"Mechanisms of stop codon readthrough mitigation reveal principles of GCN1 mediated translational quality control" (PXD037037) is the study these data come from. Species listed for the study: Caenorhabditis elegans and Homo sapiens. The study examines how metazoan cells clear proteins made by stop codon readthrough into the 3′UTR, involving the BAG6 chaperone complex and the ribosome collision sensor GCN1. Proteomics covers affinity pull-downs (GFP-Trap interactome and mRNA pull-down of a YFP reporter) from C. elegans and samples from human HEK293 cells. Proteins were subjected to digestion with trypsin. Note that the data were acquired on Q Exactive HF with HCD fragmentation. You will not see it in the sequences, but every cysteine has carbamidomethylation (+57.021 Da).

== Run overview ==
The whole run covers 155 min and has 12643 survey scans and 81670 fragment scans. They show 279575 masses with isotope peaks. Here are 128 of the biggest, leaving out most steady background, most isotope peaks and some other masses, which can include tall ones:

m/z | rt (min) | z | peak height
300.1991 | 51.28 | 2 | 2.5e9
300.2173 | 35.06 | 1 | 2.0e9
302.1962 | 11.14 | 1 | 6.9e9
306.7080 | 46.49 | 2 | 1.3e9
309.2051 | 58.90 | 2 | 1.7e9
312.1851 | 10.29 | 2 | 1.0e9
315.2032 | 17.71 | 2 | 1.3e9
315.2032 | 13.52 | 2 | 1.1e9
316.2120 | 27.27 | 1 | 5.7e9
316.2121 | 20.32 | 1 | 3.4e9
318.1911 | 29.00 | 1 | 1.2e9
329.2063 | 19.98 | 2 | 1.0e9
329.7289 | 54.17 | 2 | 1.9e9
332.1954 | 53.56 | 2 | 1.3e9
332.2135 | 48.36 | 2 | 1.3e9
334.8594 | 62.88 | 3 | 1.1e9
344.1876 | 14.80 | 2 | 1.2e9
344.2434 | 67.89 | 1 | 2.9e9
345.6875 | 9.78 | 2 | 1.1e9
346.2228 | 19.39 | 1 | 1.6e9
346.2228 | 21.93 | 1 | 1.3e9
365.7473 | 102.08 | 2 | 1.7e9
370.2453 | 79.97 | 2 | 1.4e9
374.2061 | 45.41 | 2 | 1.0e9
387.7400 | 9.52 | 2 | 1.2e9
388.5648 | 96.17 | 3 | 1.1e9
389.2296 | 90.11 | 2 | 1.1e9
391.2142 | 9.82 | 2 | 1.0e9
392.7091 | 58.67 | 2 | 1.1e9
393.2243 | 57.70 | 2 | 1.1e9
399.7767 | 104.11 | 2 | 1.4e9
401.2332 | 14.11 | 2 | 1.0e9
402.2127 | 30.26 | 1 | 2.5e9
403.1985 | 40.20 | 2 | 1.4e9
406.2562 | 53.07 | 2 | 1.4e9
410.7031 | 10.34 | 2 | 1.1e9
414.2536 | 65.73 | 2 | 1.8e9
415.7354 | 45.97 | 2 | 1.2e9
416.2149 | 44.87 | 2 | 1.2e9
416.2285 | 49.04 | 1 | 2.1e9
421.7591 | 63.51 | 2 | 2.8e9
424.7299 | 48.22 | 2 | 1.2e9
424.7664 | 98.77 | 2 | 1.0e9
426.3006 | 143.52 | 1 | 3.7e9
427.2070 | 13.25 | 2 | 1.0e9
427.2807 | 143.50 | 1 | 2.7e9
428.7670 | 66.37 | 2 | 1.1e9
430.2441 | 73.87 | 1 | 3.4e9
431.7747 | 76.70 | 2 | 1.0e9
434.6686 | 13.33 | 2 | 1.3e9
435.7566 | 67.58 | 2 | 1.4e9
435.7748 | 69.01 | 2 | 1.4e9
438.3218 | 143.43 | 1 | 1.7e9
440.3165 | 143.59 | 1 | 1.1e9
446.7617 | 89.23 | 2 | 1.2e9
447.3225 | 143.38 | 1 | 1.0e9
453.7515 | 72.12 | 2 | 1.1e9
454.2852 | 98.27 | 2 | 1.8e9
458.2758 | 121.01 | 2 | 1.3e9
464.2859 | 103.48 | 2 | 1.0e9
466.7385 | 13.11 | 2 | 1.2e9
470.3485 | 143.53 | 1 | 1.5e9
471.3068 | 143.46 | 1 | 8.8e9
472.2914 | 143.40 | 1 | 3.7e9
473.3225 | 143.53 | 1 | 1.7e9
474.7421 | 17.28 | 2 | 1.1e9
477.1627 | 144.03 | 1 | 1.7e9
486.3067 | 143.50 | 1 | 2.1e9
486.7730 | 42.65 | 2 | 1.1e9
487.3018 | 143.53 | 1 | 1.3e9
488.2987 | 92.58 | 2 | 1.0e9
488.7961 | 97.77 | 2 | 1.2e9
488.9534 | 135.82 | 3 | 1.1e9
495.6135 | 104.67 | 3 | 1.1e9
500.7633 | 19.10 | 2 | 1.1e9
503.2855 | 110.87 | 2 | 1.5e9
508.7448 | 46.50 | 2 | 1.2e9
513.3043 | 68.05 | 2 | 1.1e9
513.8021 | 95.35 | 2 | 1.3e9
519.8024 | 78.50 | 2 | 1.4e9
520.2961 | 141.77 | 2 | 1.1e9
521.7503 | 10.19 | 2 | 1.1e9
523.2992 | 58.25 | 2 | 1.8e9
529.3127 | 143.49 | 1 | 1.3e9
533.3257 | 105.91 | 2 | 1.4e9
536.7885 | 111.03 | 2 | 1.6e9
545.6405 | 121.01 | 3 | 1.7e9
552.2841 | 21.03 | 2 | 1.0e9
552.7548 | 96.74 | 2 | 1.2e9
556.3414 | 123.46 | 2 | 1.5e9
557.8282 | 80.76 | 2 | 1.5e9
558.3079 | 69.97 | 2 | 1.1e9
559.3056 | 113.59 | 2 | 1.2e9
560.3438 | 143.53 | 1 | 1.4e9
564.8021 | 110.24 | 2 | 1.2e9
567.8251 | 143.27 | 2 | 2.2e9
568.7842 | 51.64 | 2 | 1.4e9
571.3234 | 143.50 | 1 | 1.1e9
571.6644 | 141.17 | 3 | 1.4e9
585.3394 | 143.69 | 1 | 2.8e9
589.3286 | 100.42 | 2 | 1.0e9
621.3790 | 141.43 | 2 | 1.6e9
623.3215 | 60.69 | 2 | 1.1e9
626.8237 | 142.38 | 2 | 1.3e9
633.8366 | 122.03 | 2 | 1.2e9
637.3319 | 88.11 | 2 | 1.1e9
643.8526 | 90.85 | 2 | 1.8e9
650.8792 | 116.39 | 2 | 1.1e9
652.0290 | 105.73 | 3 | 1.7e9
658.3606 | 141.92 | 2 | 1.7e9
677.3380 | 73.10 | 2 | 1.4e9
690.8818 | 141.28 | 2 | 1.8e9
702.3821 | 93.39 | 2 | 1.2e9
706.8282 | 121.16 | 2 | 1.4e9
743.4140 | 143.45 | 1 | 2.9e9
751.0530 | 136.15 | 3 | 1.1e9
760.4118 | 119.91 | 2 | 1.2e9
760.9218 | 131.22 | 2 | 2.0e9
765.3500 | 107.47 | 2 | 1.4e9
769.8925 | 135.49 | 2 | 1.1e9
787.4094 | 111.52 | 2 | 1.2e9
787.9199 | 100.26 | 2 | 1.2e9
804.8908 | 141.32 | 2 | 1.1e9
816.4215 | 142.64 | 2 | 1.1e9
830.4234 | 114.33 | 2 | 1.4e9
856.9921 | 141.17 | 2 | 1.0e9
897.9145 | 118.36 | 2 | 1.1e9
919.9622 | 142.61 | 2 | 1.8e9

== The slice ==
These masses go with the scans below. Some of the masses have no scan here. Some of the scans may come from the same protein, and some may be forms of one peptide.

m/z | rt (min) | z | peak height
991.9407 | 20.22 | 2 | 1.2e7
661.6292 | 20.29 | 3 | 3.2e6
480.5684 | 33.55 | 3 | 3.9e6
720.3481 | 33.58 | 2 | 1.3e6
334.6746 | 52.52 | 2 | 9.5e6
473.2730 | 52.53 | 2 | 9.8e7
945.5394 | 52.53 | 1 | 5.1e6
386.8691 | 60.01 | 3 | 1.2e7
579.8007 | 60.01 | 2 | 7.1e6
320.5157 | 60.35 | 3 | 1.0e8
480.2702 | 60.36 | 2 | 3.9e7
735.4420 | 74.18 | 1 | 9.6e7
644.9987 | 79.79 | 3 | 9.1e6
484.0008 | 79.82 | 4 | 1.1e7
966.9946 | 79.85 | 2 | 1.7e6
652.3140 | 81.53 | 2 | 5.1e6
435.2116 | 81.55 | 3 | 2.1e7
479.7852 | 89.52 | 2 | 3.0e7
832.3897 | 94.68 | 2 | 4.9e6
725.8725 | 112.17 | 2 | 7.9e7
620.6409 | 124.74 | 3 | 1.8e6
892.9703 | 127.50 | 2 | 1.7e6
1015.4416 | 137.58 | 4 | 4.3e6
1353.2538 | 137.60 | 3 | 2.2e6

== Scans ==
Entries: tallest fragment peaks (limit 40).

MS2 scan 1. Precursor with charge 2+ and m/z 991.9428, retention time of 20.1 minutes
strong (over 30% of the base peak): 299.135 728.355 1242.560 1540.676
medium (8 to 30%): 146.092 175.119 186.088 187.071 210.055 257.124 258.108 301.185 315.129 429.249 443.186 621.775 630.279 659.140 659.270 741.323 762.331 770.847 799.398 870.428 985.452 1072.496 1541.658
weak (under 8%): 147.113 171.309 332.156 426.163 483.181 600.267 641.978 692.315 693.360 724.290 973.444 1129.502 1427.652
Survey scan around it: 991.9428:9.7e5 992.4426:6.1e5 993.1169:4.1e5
Best hit: GEAGQP(+15.99)GQP(+15.99)GSDAAP(+15.99)GEQGPK [more likely than not, 75%]; alternatively anything else [less likely, 25%]
From: Cuticle collagen dpy-13 (dpy-13, P17657), if the peptide is right
Assigned peaks: y1 (147.113) | y3 (301.185) | y4 (429.249) | y7 (728.355) | y8 (799.398) | y9 (870.428) | y10 (985.452) | y11 (1072.496) | y12 (1129.502) | y13 (1242.560) | y13^2 (621.775) | y15 (1427.652) | y16 (1540.676) | y16^2 (770.847) | b2 (187.071) | b3 (258.108) | b4 (315.129) | b5 (443.186) | b8 (741.323) | y16-NH3^2 (762.331) | b5-NH3 (426.163) | b8-NH3 (724.290) | int(GQ) (186.088) | int(AGQ) (257.124) | int(GQP(+15.99)) (299.135)

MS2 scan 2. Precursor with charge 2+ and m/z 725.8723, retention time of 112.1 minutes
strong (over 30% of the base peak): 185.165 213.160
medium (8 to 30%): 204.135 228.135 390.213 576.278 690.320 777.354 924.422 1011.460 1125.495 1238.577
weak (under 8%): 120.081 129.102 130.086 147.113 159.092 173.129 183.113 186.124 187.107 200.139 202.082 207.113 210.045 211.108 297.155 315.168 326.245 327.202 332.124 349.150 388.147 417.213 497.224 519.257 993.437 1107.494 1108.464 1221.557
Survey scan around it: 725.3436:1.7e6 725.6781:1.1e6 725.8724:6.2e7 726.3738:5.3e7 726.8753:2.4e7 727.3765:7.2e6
Best hit: IVLNSFSNGEWGK [almost certain, 99%]
From: 32 kDa beta-galactoside-binding lectin (lec-1, P36573)
Assigned peaks: y1 (147.113) | y2 (204.135) | y3 (390.213) | y4 (519.257) | y5 (576.278) | y6 (690.320) | y7 (777.354) | y8 (924.422) | y9 (1011.460) | y10 (1125.495) | y11 (1238.577) | b2 (213.160) | b3 (326.245) | y1-H2O (129.102) | y1-NH3 (130.086) | y2-H2O (186.124) | y2-NH3 (187.107) | y9-H2O (993.437) | y9-H2O^2 (497.224) | y10-H2O (1107.494) | y10-NH3 (1108.464) | y11-NH3 (1221.557) | a2 (185.165) | int(LN-CO) (200.139) | int(NS) (202.082) | int(LN) (228.135) | int(LNS-H2O) (297.155) | int(LNS) (315.168) | int(VLN) (327.202) | int(NSF) (349.150) | int(SNGE) (388.147) | imm. F (120.081) | imm. W (159.092)

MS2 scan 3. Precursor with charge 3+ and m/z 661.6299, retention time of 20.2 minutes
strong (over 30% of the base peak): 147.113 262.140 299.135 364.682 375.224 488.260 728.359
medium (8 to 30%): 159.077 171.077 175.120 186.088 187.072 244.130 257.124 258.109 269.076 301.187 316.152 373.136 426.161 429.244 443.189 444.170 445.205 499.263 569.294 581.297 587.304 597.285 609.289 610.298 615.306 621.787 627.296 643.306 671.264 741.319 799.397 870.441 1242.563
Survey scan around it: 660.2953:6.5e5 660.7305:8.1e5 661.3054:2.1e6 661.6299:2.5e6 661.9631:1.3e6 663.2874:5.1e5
Best hit: GEAGQP(+15.99)GQP(+15.99)GSDAAP(+15.99)GEQGPK [more likely than not, 70%]; alternatively anything else [less likely, 30%]
From: Cuticle collagen dpy-13 (dpy-13, P17657), if the peptide is right
Assigned peaks: y1 (147.113) | y3 (301.187) | y4 (429.244) | y6 (615.306) | y7 (728.359) | y7^2 (364.682) | y8 (799.397) | y9 (870.441) | y13 (1242.563) | y13^2 (621.787) | b2 (187.072) | b3 (258.109) | b5 (443.189) | b8 (741.319) | b5-NH3 (426.161) | a2 (159.077) | int(P(+15.99)G) (171.077) | int(GQ) (186.088) | int(AGQ) (257.124) | int(GQP(+15.99)) (299.135) | int(P(+15.99)GSD) (373.136) | int(P(+15.99)GSDA) (444.170)

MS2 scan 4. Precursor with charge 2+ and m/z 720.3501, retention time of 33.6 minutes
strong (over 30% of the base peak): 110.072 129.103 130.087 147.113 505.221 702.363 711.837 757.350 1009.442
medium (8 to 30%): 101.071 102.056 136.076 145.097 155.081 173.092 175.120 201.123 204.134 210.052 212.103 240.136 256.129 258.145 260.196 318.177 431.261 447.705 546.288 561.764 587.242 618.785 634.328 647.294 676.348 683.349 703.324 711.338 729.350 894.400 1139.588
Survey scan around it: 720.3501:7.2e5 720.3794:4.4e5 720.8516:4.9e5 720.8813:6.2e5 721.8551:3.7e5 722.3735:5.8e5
Best hit: RDAEDAVHDLNGK [almost certain, 99%]
From: Probable splicing factor, arginine/serine-rich 1 (rsp-1, Q23121)
Assigned peaks: y1 (147.113) | y2 (204.134) | y3 (318.177) | y4 (431.261) | y5 (546.288) | y6 (683.349) | b5 (587.242) | b7 (757.350) | b8 (894.400) | b8^2 (447.705) | b9 (1009.442) | b9^2 (505.221) | b10^2 (561.764) | b11^2 (618.785) | b12^2 (647.294) | y1-H2O (129.103) | y1-NH3 (130.087) | a7 (729.350) | precursor-H2O^2 (711.338) | precursor-NH3^2 (711.837) | imm. E (102.056) | imm. H (110.072)

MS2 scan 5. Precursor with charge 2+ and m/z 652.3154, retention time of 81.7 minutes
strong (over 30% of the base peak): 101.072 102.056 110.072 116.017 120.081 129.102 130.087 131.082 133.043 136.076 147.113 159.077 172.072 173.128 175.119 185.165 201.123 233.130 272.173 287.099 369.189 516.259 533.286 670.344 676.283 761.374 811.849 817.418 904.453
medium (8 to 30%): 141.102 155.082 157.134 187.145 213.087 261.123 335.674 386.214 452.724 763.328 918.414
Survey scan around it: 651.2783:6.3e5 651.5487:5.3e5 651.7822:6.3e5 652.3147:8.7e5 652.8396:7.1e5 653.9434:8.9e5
Best hit: NGDISFHFNPR [almost certain, 99%]
From: 32 kDa beta-galactoside-binding lectin (lec-1, P36573)
Assigned peaks: y1 (175.119) | y2 (272.173) | y3 (386.214) | y4 (533.286) | y5 (670.344) | y5^2 (335.674) | y6 (817.418) | y7 (904.453) | y7^2 (452.724) | b2 (172.072) | b3 (287.099) | b8 (918.414) | y3-NH3 (369.189) | y4-NH3 (516.259) | int(IS-CO) (173.128) | int(IS) (201.123) | imm. H (110.072) | imm. F (120.081)

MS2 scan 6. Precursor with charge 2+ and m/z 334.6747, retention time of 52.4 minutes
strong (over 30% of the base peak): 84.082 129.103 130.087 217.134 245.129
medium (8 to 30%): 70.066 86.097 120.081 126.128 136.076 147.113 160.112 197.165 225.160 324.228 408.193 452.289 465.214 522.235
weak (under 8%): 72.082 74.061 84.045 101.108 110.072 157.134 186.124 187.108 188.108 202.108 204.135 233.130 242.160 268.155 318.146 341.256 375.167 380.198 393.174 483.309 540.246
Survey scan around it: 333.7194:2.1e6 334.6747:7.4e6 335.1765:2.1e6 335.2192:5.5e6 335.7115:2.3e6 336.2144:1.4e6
Best hit: no reliable match

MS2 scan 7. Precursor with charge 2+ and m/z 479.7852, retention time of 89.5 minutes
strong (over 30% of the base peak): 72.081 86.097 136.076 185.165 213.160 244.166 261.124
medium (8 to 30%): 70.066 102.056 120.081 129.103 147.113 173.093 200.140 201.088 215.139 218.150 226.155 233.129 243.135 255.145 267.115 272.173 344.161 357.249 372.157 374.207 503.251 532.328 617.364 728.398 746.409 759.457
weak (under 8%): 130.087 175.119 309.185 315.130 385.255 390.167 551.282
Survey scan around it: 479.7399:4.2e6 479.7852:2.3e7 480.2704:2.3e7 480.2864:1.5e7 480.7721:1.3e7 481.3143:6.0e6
Best hit: VLEPYLPK [almost certain, 99%]
From: 26S proteasome non-ATPase regulatory subunit 1 (rpn-2, Q18115)
Assigned peaks: y1 (147.113) | y2 (244.166) | y3 (357.249) | y5 (617.364) | y5^2 (309.185) | y6 (746.409) | b2 (213.160) | y1-H2O (129.103) | y1-NH3 (130.087) | y2-H2O (226.155) | y6-H2O (728.398) | a2 (185.165) | int(LE-CO) (215.139) | int(PY-CO) (233.129) | int(LE) (243.135) | int(PY) (261.124) | int(EPY-H2O) (372.157) | int(PYL) (374.207) | int(EPY) (390.167) | int(LEPY) (503.251) | imm. P (70.066) | imm. V (72.081) | imm. L/I (86.097) | imm. E (102.056) | imm. Y (136.076)

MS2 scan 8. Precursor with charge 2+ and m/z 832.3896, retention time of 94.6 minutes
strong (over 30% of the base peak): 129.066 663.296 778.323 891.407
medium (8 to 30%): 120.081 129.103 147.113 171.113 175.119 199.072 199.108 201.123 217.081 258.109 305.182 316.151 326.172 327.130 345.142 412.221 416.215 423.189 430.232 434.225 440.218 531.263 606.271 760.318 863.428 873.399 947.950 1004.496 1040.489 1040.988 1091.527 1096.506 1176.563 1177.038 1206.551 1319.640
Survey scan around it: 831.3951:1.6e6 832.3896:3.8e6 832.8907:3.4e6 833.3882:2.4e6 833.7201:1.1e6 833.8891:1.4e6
Best hit: GAESLDSIIN(+0.98)GGDEGTK [almost certain, 99%]
From: Protein vem-1 (vem-1, Q7YZW5)
Assigned peaks: y1 (147.113) | y3 (305.182) | y4 (434.225) | y6 (606.271) | y7 (663.296) | y8 (778.323) | y9 (891.407) | y10 (1004.496) | y11 (1091.527) | y12 (1206.551) | y13 (1319.640) | b2 (129.066) | b3 (258.109) | b4 (345.142) | y1-H2O (129.103) | y4-H2O (416.215) | y8-H2O (760.318) | y9-H2O (873.399) | b4-H2O (327.130) | b5-H2O (440.218) | b11-H2O (1040.489) | int(ES-H2O) (199.072) | int(SL) (201.123) | int(ES) (217.081) | int(SLD) (316.151)

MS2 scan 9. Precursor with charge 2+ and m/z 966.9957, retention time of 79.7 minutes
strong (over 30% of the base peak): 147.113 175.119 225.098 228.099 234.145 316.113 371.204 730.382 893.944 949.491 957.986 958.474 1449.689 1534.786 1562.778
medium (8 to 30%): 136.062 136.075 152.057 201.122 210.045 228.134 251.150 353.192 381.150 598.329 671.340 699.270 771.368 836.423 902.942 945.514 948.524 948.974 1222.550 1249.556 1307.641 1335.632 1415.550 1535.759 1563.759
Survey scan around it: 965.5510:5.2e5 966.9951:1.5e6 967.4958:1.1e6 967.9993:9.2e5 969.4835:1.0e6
Best hit: GSTIDESQRFTINLHSK [highly likely, 90%]
From: 32 kDa beta-galactoside-binding lectin (lec-1, P36573)
Assigned peaks: y1 (147.113) | y2 (234.145) | y3 (371.204) | y5 (598.329) | y12^2 (730.382) | b11 (1222.550) | b12 (1335.632) | b13 (1449.689) | b14 (1562.778) | b16^2 (893.944) | y3-H2O (353.192) | b3-H2O (228.099) | a14 (1534.786) | precursor-H2O^2 (957.986) | precursor-NH3^2 (958.474) | int(HS) (225.098) | int(IN) (228.134) | int(LH) (251.150)

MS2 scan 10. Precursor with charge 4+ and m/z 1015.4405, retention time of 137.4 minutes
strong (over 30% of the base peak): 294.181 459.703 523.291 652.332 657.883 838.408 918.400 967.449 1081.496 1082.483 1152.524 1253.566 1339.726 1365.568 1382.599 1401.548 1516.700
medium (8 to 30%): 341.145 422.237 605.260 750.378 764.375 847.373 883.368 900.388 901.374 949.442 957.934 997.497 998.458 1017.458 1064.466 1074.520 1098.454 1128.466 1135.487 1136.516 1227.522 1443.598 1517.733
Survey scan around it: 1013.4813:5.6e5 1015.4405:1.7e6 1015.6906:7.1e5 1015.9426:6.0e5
Best hit: ALGTM(+15.99)DQNAVSSEWDDHTGISADEQETANEWETQFK picked at isotope +2 [highly likely, 85%]; alternatively ALGTM(+15.99)DQNAVSSEWDDHTGISADEQ(+0.98)ETANEWETQFK picked at isotope +1 [less likely, 5%]
The 1 Da shift has two readings: isotope or deamidation.
From: Protein vem-1 (vem-1, Q7YZW5)
Assigned peaks for the leading candidate: y2 (294.181) | y3 (422.237) | y4 (523.291) | y5 (652.332) | y6 (838.408) | y7 (967.449) | y8 (1081.496) | y9 (1152.524) | y10 (1253.566) | y11 (1382.599) | b6 (605.260) | b8 (847.373) | b9 (918.400) | b10 (1017.458) | y7-H2O (949.442) | y8-NH3 (1064.466) | y9-NH3 (1135.487) | b9-H2O (900.388) | b9-NH3 (901.374)

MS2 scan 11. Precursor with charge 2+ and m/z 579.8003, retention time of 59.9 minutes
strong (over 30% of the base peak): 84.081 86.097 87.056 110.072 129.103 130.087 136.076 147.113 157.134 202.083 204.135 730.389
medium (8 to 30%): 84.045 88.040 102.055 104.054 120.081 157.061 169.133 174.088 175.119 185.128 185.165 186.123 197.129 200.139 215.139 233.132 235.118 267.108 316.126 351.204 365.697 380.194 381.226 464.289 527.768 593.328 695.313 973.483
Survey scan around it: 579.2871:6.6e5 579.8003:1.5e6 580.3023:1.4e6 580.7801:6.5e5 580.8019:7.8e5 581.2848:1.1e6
Best hit: NSNIHELFGK [almost certain, 99%]
From: Prion-like-(Q/N-rich)-domain-bearing protein (pqn-70, Q7JLH5)
Assigned peaks: y1 (147.113) | y2 (204.135) | y3 (351.204) | y4 (464.289) | y5 (593.328) | y6 (730.389) | y6^2 (365.697) | b2 (202.083) | b3 (316.126) | b6 (695.313) | y1-H2O (129.103) | y1-NH3 (130.087) | y2-H2O (186.123) | a1 (87.056) | a2 (174.088) | int(HE) (267.108) | int(IHE) (380.194) | imm. E-H2O (84.045) | imm. K-NH3 (84.081) | imm. L/I (86.097) | imm. E (102.055) | imm. H (110.072) | imm. F (120.081)

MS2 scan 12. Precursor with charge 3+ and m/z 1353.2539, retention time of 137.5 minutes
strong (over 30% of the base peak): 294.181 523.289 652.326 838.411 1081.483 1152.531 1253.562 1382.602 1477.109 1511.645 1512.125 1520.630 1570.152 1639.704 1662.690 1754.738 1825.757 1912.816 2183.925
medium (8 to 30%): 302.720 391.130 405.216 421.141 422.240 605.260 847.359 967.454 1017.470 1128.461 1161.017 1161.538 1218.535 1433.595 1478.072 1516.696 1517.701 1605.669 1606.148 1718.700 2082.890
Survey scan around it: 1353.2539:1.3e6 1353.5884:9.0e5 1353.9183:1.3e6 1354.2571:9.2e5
Best hit: ALGTM(+15.99)DQNAVSSEWDDHTGISADEQETANEWETQFK picked at isotope +1 [almost certain, 99%]
From: Protein vem-1 (vem-1, Q7YZW5)
Assigned peaks: y2 (294.181) | y3 (422.240) | y4 (523.289) | y5 (652.326) | y6 (838.411) | y7 (967.454) | y8 (1081.483) | y9 (1152.531) | y10 (1253.562) | y11 (1382.602) | y13 (1639.704) | y14 (1754.738) | y15 (1825.757) | y16 (1912.816) | y18 (2082.890) | y19 (2183.925) | y20^2 (1161.017) | y21^2 (1218.535) | y24^2 (1433.595) | y25^2 (1477.109) | y26^2 (1520.630) | y27^2 (1570.152) | y28^2 (1605.669) | y29^2 (1662.690) | b6 (605.260) | b8 (847.359) | b10 (1017.470) | y3-NH3 (405.216) | y26-H2O^2 (1511.645) | y26-NH3^2 (1512.125) | b16-H2O (1718.700)

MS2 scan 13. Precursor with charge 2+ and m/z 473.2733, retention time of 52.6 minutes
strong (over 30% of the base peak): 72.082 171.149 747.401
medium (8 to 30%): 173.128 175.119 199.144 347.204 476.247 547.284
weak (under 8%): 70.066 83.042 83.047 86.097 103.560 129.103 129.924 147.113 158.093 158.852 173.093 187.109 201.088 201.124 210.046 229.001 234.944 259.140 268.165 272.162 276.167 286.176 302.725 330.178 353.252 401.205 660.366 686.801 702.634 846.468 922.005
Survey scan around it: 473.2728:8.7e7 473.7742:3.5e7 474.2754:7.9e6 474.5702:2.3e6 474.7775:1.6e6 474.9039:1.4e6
Best hit: VVSLAEATR [almost certain, 99%]
From: Acetyl-CoA hydrolase (acer-1, Q18599)
Assigned peaks: y1 (175.119) | y2 (276.167) | y3 (347.204) | y4 (476.247) | y5 (547.284) | y6 (660.366) | y7 (747.401) | y8 (846.468) | b2 (199.144) | b3 (286.176) | y1-NH3 (158.093) | y2-NH3 (259.140) | y3-NH3 (330.178) | b3-H2O (268.165) | a2 (171.149) | int(AT) (173.093) | int(SL-CO) (173.128) | int(VS) (187.109) | int(AE) (201.088) | int(SL) (201.124) | int(SLA) (272.162) | int(SLAE) (401.205) | imm. V (72.082) | imm. L/I (86.097)

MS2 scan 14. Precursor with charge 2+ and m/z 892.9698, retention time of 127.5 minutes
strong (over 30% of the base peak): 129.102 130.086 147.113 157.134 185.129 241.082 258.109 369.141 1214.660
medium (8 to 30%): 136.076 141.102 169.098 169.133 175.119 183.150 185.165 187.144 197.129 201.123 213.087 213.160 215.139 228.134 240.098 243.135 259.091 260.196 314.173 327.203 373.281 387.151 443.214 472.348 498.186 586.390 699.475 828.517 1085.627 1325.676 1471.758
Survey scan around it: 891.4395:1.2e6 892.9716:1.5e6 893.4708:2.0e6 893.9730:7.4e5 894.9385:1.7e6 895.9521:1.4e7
Best hit: AIEEQEEQELNVLIK [almost certain, 99%]
From: SOSS complex subunit A homolog (ints-3, W6RQY9)
Assigned peaks: y1 (147.113) | y2 (260.196) | y3 (373.281) | y4 (472.348) | y5 (586.390) | y6 (699.475) | y7 (828.517) | y9 (1085.627) | y10 (1214.660) | y12 (1471.758) | b2 (185.129) | b3 (314.173) | b4 (443.214) | y1-H2O (129.102) | y1-NH3 (130.086) | y11-NH3 (1325.676) | a2 (157.134) | int(VL-CO) (185.165) | int(VL) (213.160) | int(IE-CO) (215.139) | int(LN) (228.134) | int(EQ-H2O) (240.098) | int(EE-H2O) (241.082) | int(IE) (243.135) | int(EQ) (258.109) | int(EE) (259.091) | int(LNV) (327.203) | int(EEQ-H2O) (369.141) | int(EEQ) (387.151)

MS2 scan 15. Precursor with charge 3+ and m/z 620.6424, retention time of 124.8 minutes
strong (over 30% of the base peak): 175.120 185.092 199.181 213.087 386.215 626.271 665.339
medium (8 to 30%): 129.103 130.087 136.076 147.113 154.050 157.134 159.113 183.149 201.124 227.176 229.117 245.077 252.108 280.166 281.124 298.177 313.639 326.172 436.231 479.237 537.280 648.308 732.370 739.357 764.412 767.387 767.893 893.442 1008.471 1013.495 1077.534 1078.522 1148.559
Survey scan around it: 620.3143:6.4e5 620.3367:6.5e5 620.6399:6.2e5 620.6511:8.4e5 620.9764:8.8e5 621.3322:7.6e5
Best hit: NHGGLM(+15.99)IIDEVQTGFGR [almost certain, 99%]
From: Ethanolamine-phosphate phospho-lyase homolog 1 (eppl-1, P91408)
Assigned peaks: y1 (175.120) | y4 (436.231) | y5 (537.280) | y6 (665.339) | y7 (764.412) | y8 (893.442) | y9 (1008.471) | b2 (252.108) | b5 (479.237) | b6 (626.271) | b6^2 (313.639) | b7 (739.357) | y6-NH3 (648.308) | y14-H2O^2 (767.387) | y14-NH3^2 (767.893)

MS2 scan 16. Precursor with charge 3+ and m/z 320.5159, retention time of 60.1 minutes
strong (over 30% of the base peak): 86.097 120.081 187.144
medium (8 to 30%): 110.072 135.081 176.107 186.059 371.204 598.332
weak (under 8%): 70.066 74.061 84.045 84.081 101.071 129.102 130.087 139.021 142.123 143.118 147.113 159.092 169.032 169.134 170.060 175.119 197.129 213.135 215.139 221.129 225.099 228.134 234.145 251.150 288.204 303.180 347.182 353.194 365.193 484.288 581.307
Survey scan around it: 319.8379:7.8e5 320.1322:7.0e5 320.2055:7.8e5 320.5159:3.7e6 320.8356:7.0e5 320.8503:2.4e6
Relative to scan 9, the neutral mass is about 973.45 Da lighter. The peaks in common include scan 9's y1, y2, y3 and y5.
Best hit: FTINLHSK [almost certain, 99%]
From: 32 kDa beta-galactoside-binding lectin (lec-1, P36573)
Assigned peaks: y1 (147.113) | y1^2 (74.061) | y2 (234.145) | y3 (371.204) | y4 (484.288) | y5 (598.332) | y1-H2O (129.102) | y1-NH3 (130.087) | y3-H2O (353.194) | y5-NH3 (581.307) | a2 (221.129) | int(TI-CO) (187.144) | int(TI-H2O) (197.129) | int(TI) (215.139) | int(HS) (225.099) | int(IN) (228.134) | int(LH) (251.150) | int(NLH) (365.193) | imm. K-NH3 (84.081) | imm. L/I (86.097) | imm. H (110.072) | imm. F (120.081)

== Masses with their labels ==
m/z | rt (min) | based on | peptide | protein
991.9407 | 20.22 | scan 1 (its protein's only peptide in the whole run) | GEAGQP(+15.99)GQP(+15.99)GSDAAP(+15.99)GEQGPK (uncertain) | dpy-13, if the peptide is right (rests on one peptide)
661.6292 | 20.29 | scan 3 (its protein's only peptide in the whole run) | GEAGQP(+15.99)GQP(+15.99)GSDAAP(+15.99)GEQGPK (uncertain) | dpy-13, if the peptide is right (rests on one peptide)
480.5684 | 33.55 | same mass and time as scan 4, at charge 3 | RDAEDAVHDLNGK | rsp-1
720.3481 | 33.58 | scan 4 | RDAEDAVHDLNGK | rsp-1
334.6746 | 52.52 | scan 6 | no label | -
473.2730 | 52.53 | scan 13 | VVSLAEATR | acer-1
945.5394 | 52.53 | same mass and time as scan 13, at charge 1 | VVSLAEATR | acer-1
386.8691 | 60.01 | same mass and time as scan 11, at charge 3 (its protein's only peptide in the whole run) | NSNIHELFGK | pqn-70 (rests on one peptide)
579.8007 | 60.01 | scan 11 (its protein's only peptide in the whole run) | NSNIHELFGK | pqn-70 (rests on one peptide)
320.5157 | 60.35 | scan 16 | FTINLHSK | lec-1
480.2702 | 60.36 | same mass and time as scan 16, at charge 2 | FTINLHSK | lec-1
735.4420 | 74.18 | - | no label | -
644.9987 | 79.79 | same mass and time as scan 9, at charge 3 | GSTIDESQRFTINLHSK | lec-1
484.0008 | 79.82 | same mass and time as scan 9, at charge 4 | GSTIDESQRFTINLHSK | lec-1
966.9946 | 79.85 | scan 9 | GSTIDESQRFTINLHSK | lec-1
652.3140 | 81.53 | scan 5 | NGDISFHFNPR | lec-1
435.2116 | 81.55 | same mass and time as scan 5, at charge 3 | NGDISFHFNPR | lec-1
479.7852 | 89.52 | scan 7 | VLEPYLPK | rpn-2
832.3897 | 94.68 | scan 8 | GAESLDSIIN(+0.98)GGDEGTK | vem-1
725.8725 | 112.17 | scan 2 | IVLNSFSNGEWGK | lec-1
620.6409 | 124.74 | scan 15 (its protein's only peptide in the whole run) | NHGGLM(+15.99)IIDEVQTGFGR | eppl-1 (rests on one peptide)
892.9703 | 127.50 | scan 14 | AIEEQEEQELNVLIK | ints-3
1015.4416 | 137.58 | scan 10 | ALGTM(+15.99)DQNAVSSEWDDHTGISADEQETANEWETQFK picked at isotope +2 | vem-1
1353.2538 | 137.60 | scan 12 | ALGTM(+15.99)DQNAVSSEWDDHTGISADEQETANEWETQFK picked at isotope +1 | vem-1

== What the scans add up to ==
- Scans 2, 5, 9 and 16: 4 peptides of 32 kDa beta-galactoside-binding lectin (lec-1, P36573). These scans cover residues 31-47, 69-81 and 187-197 of its 279 residues.
- Scans 8, 10 and 12: 2 peptides of Protein vem-1 (vem-1, Q7YZW5). These scans cover residues 101-136 and 164-180 of its 183 residues.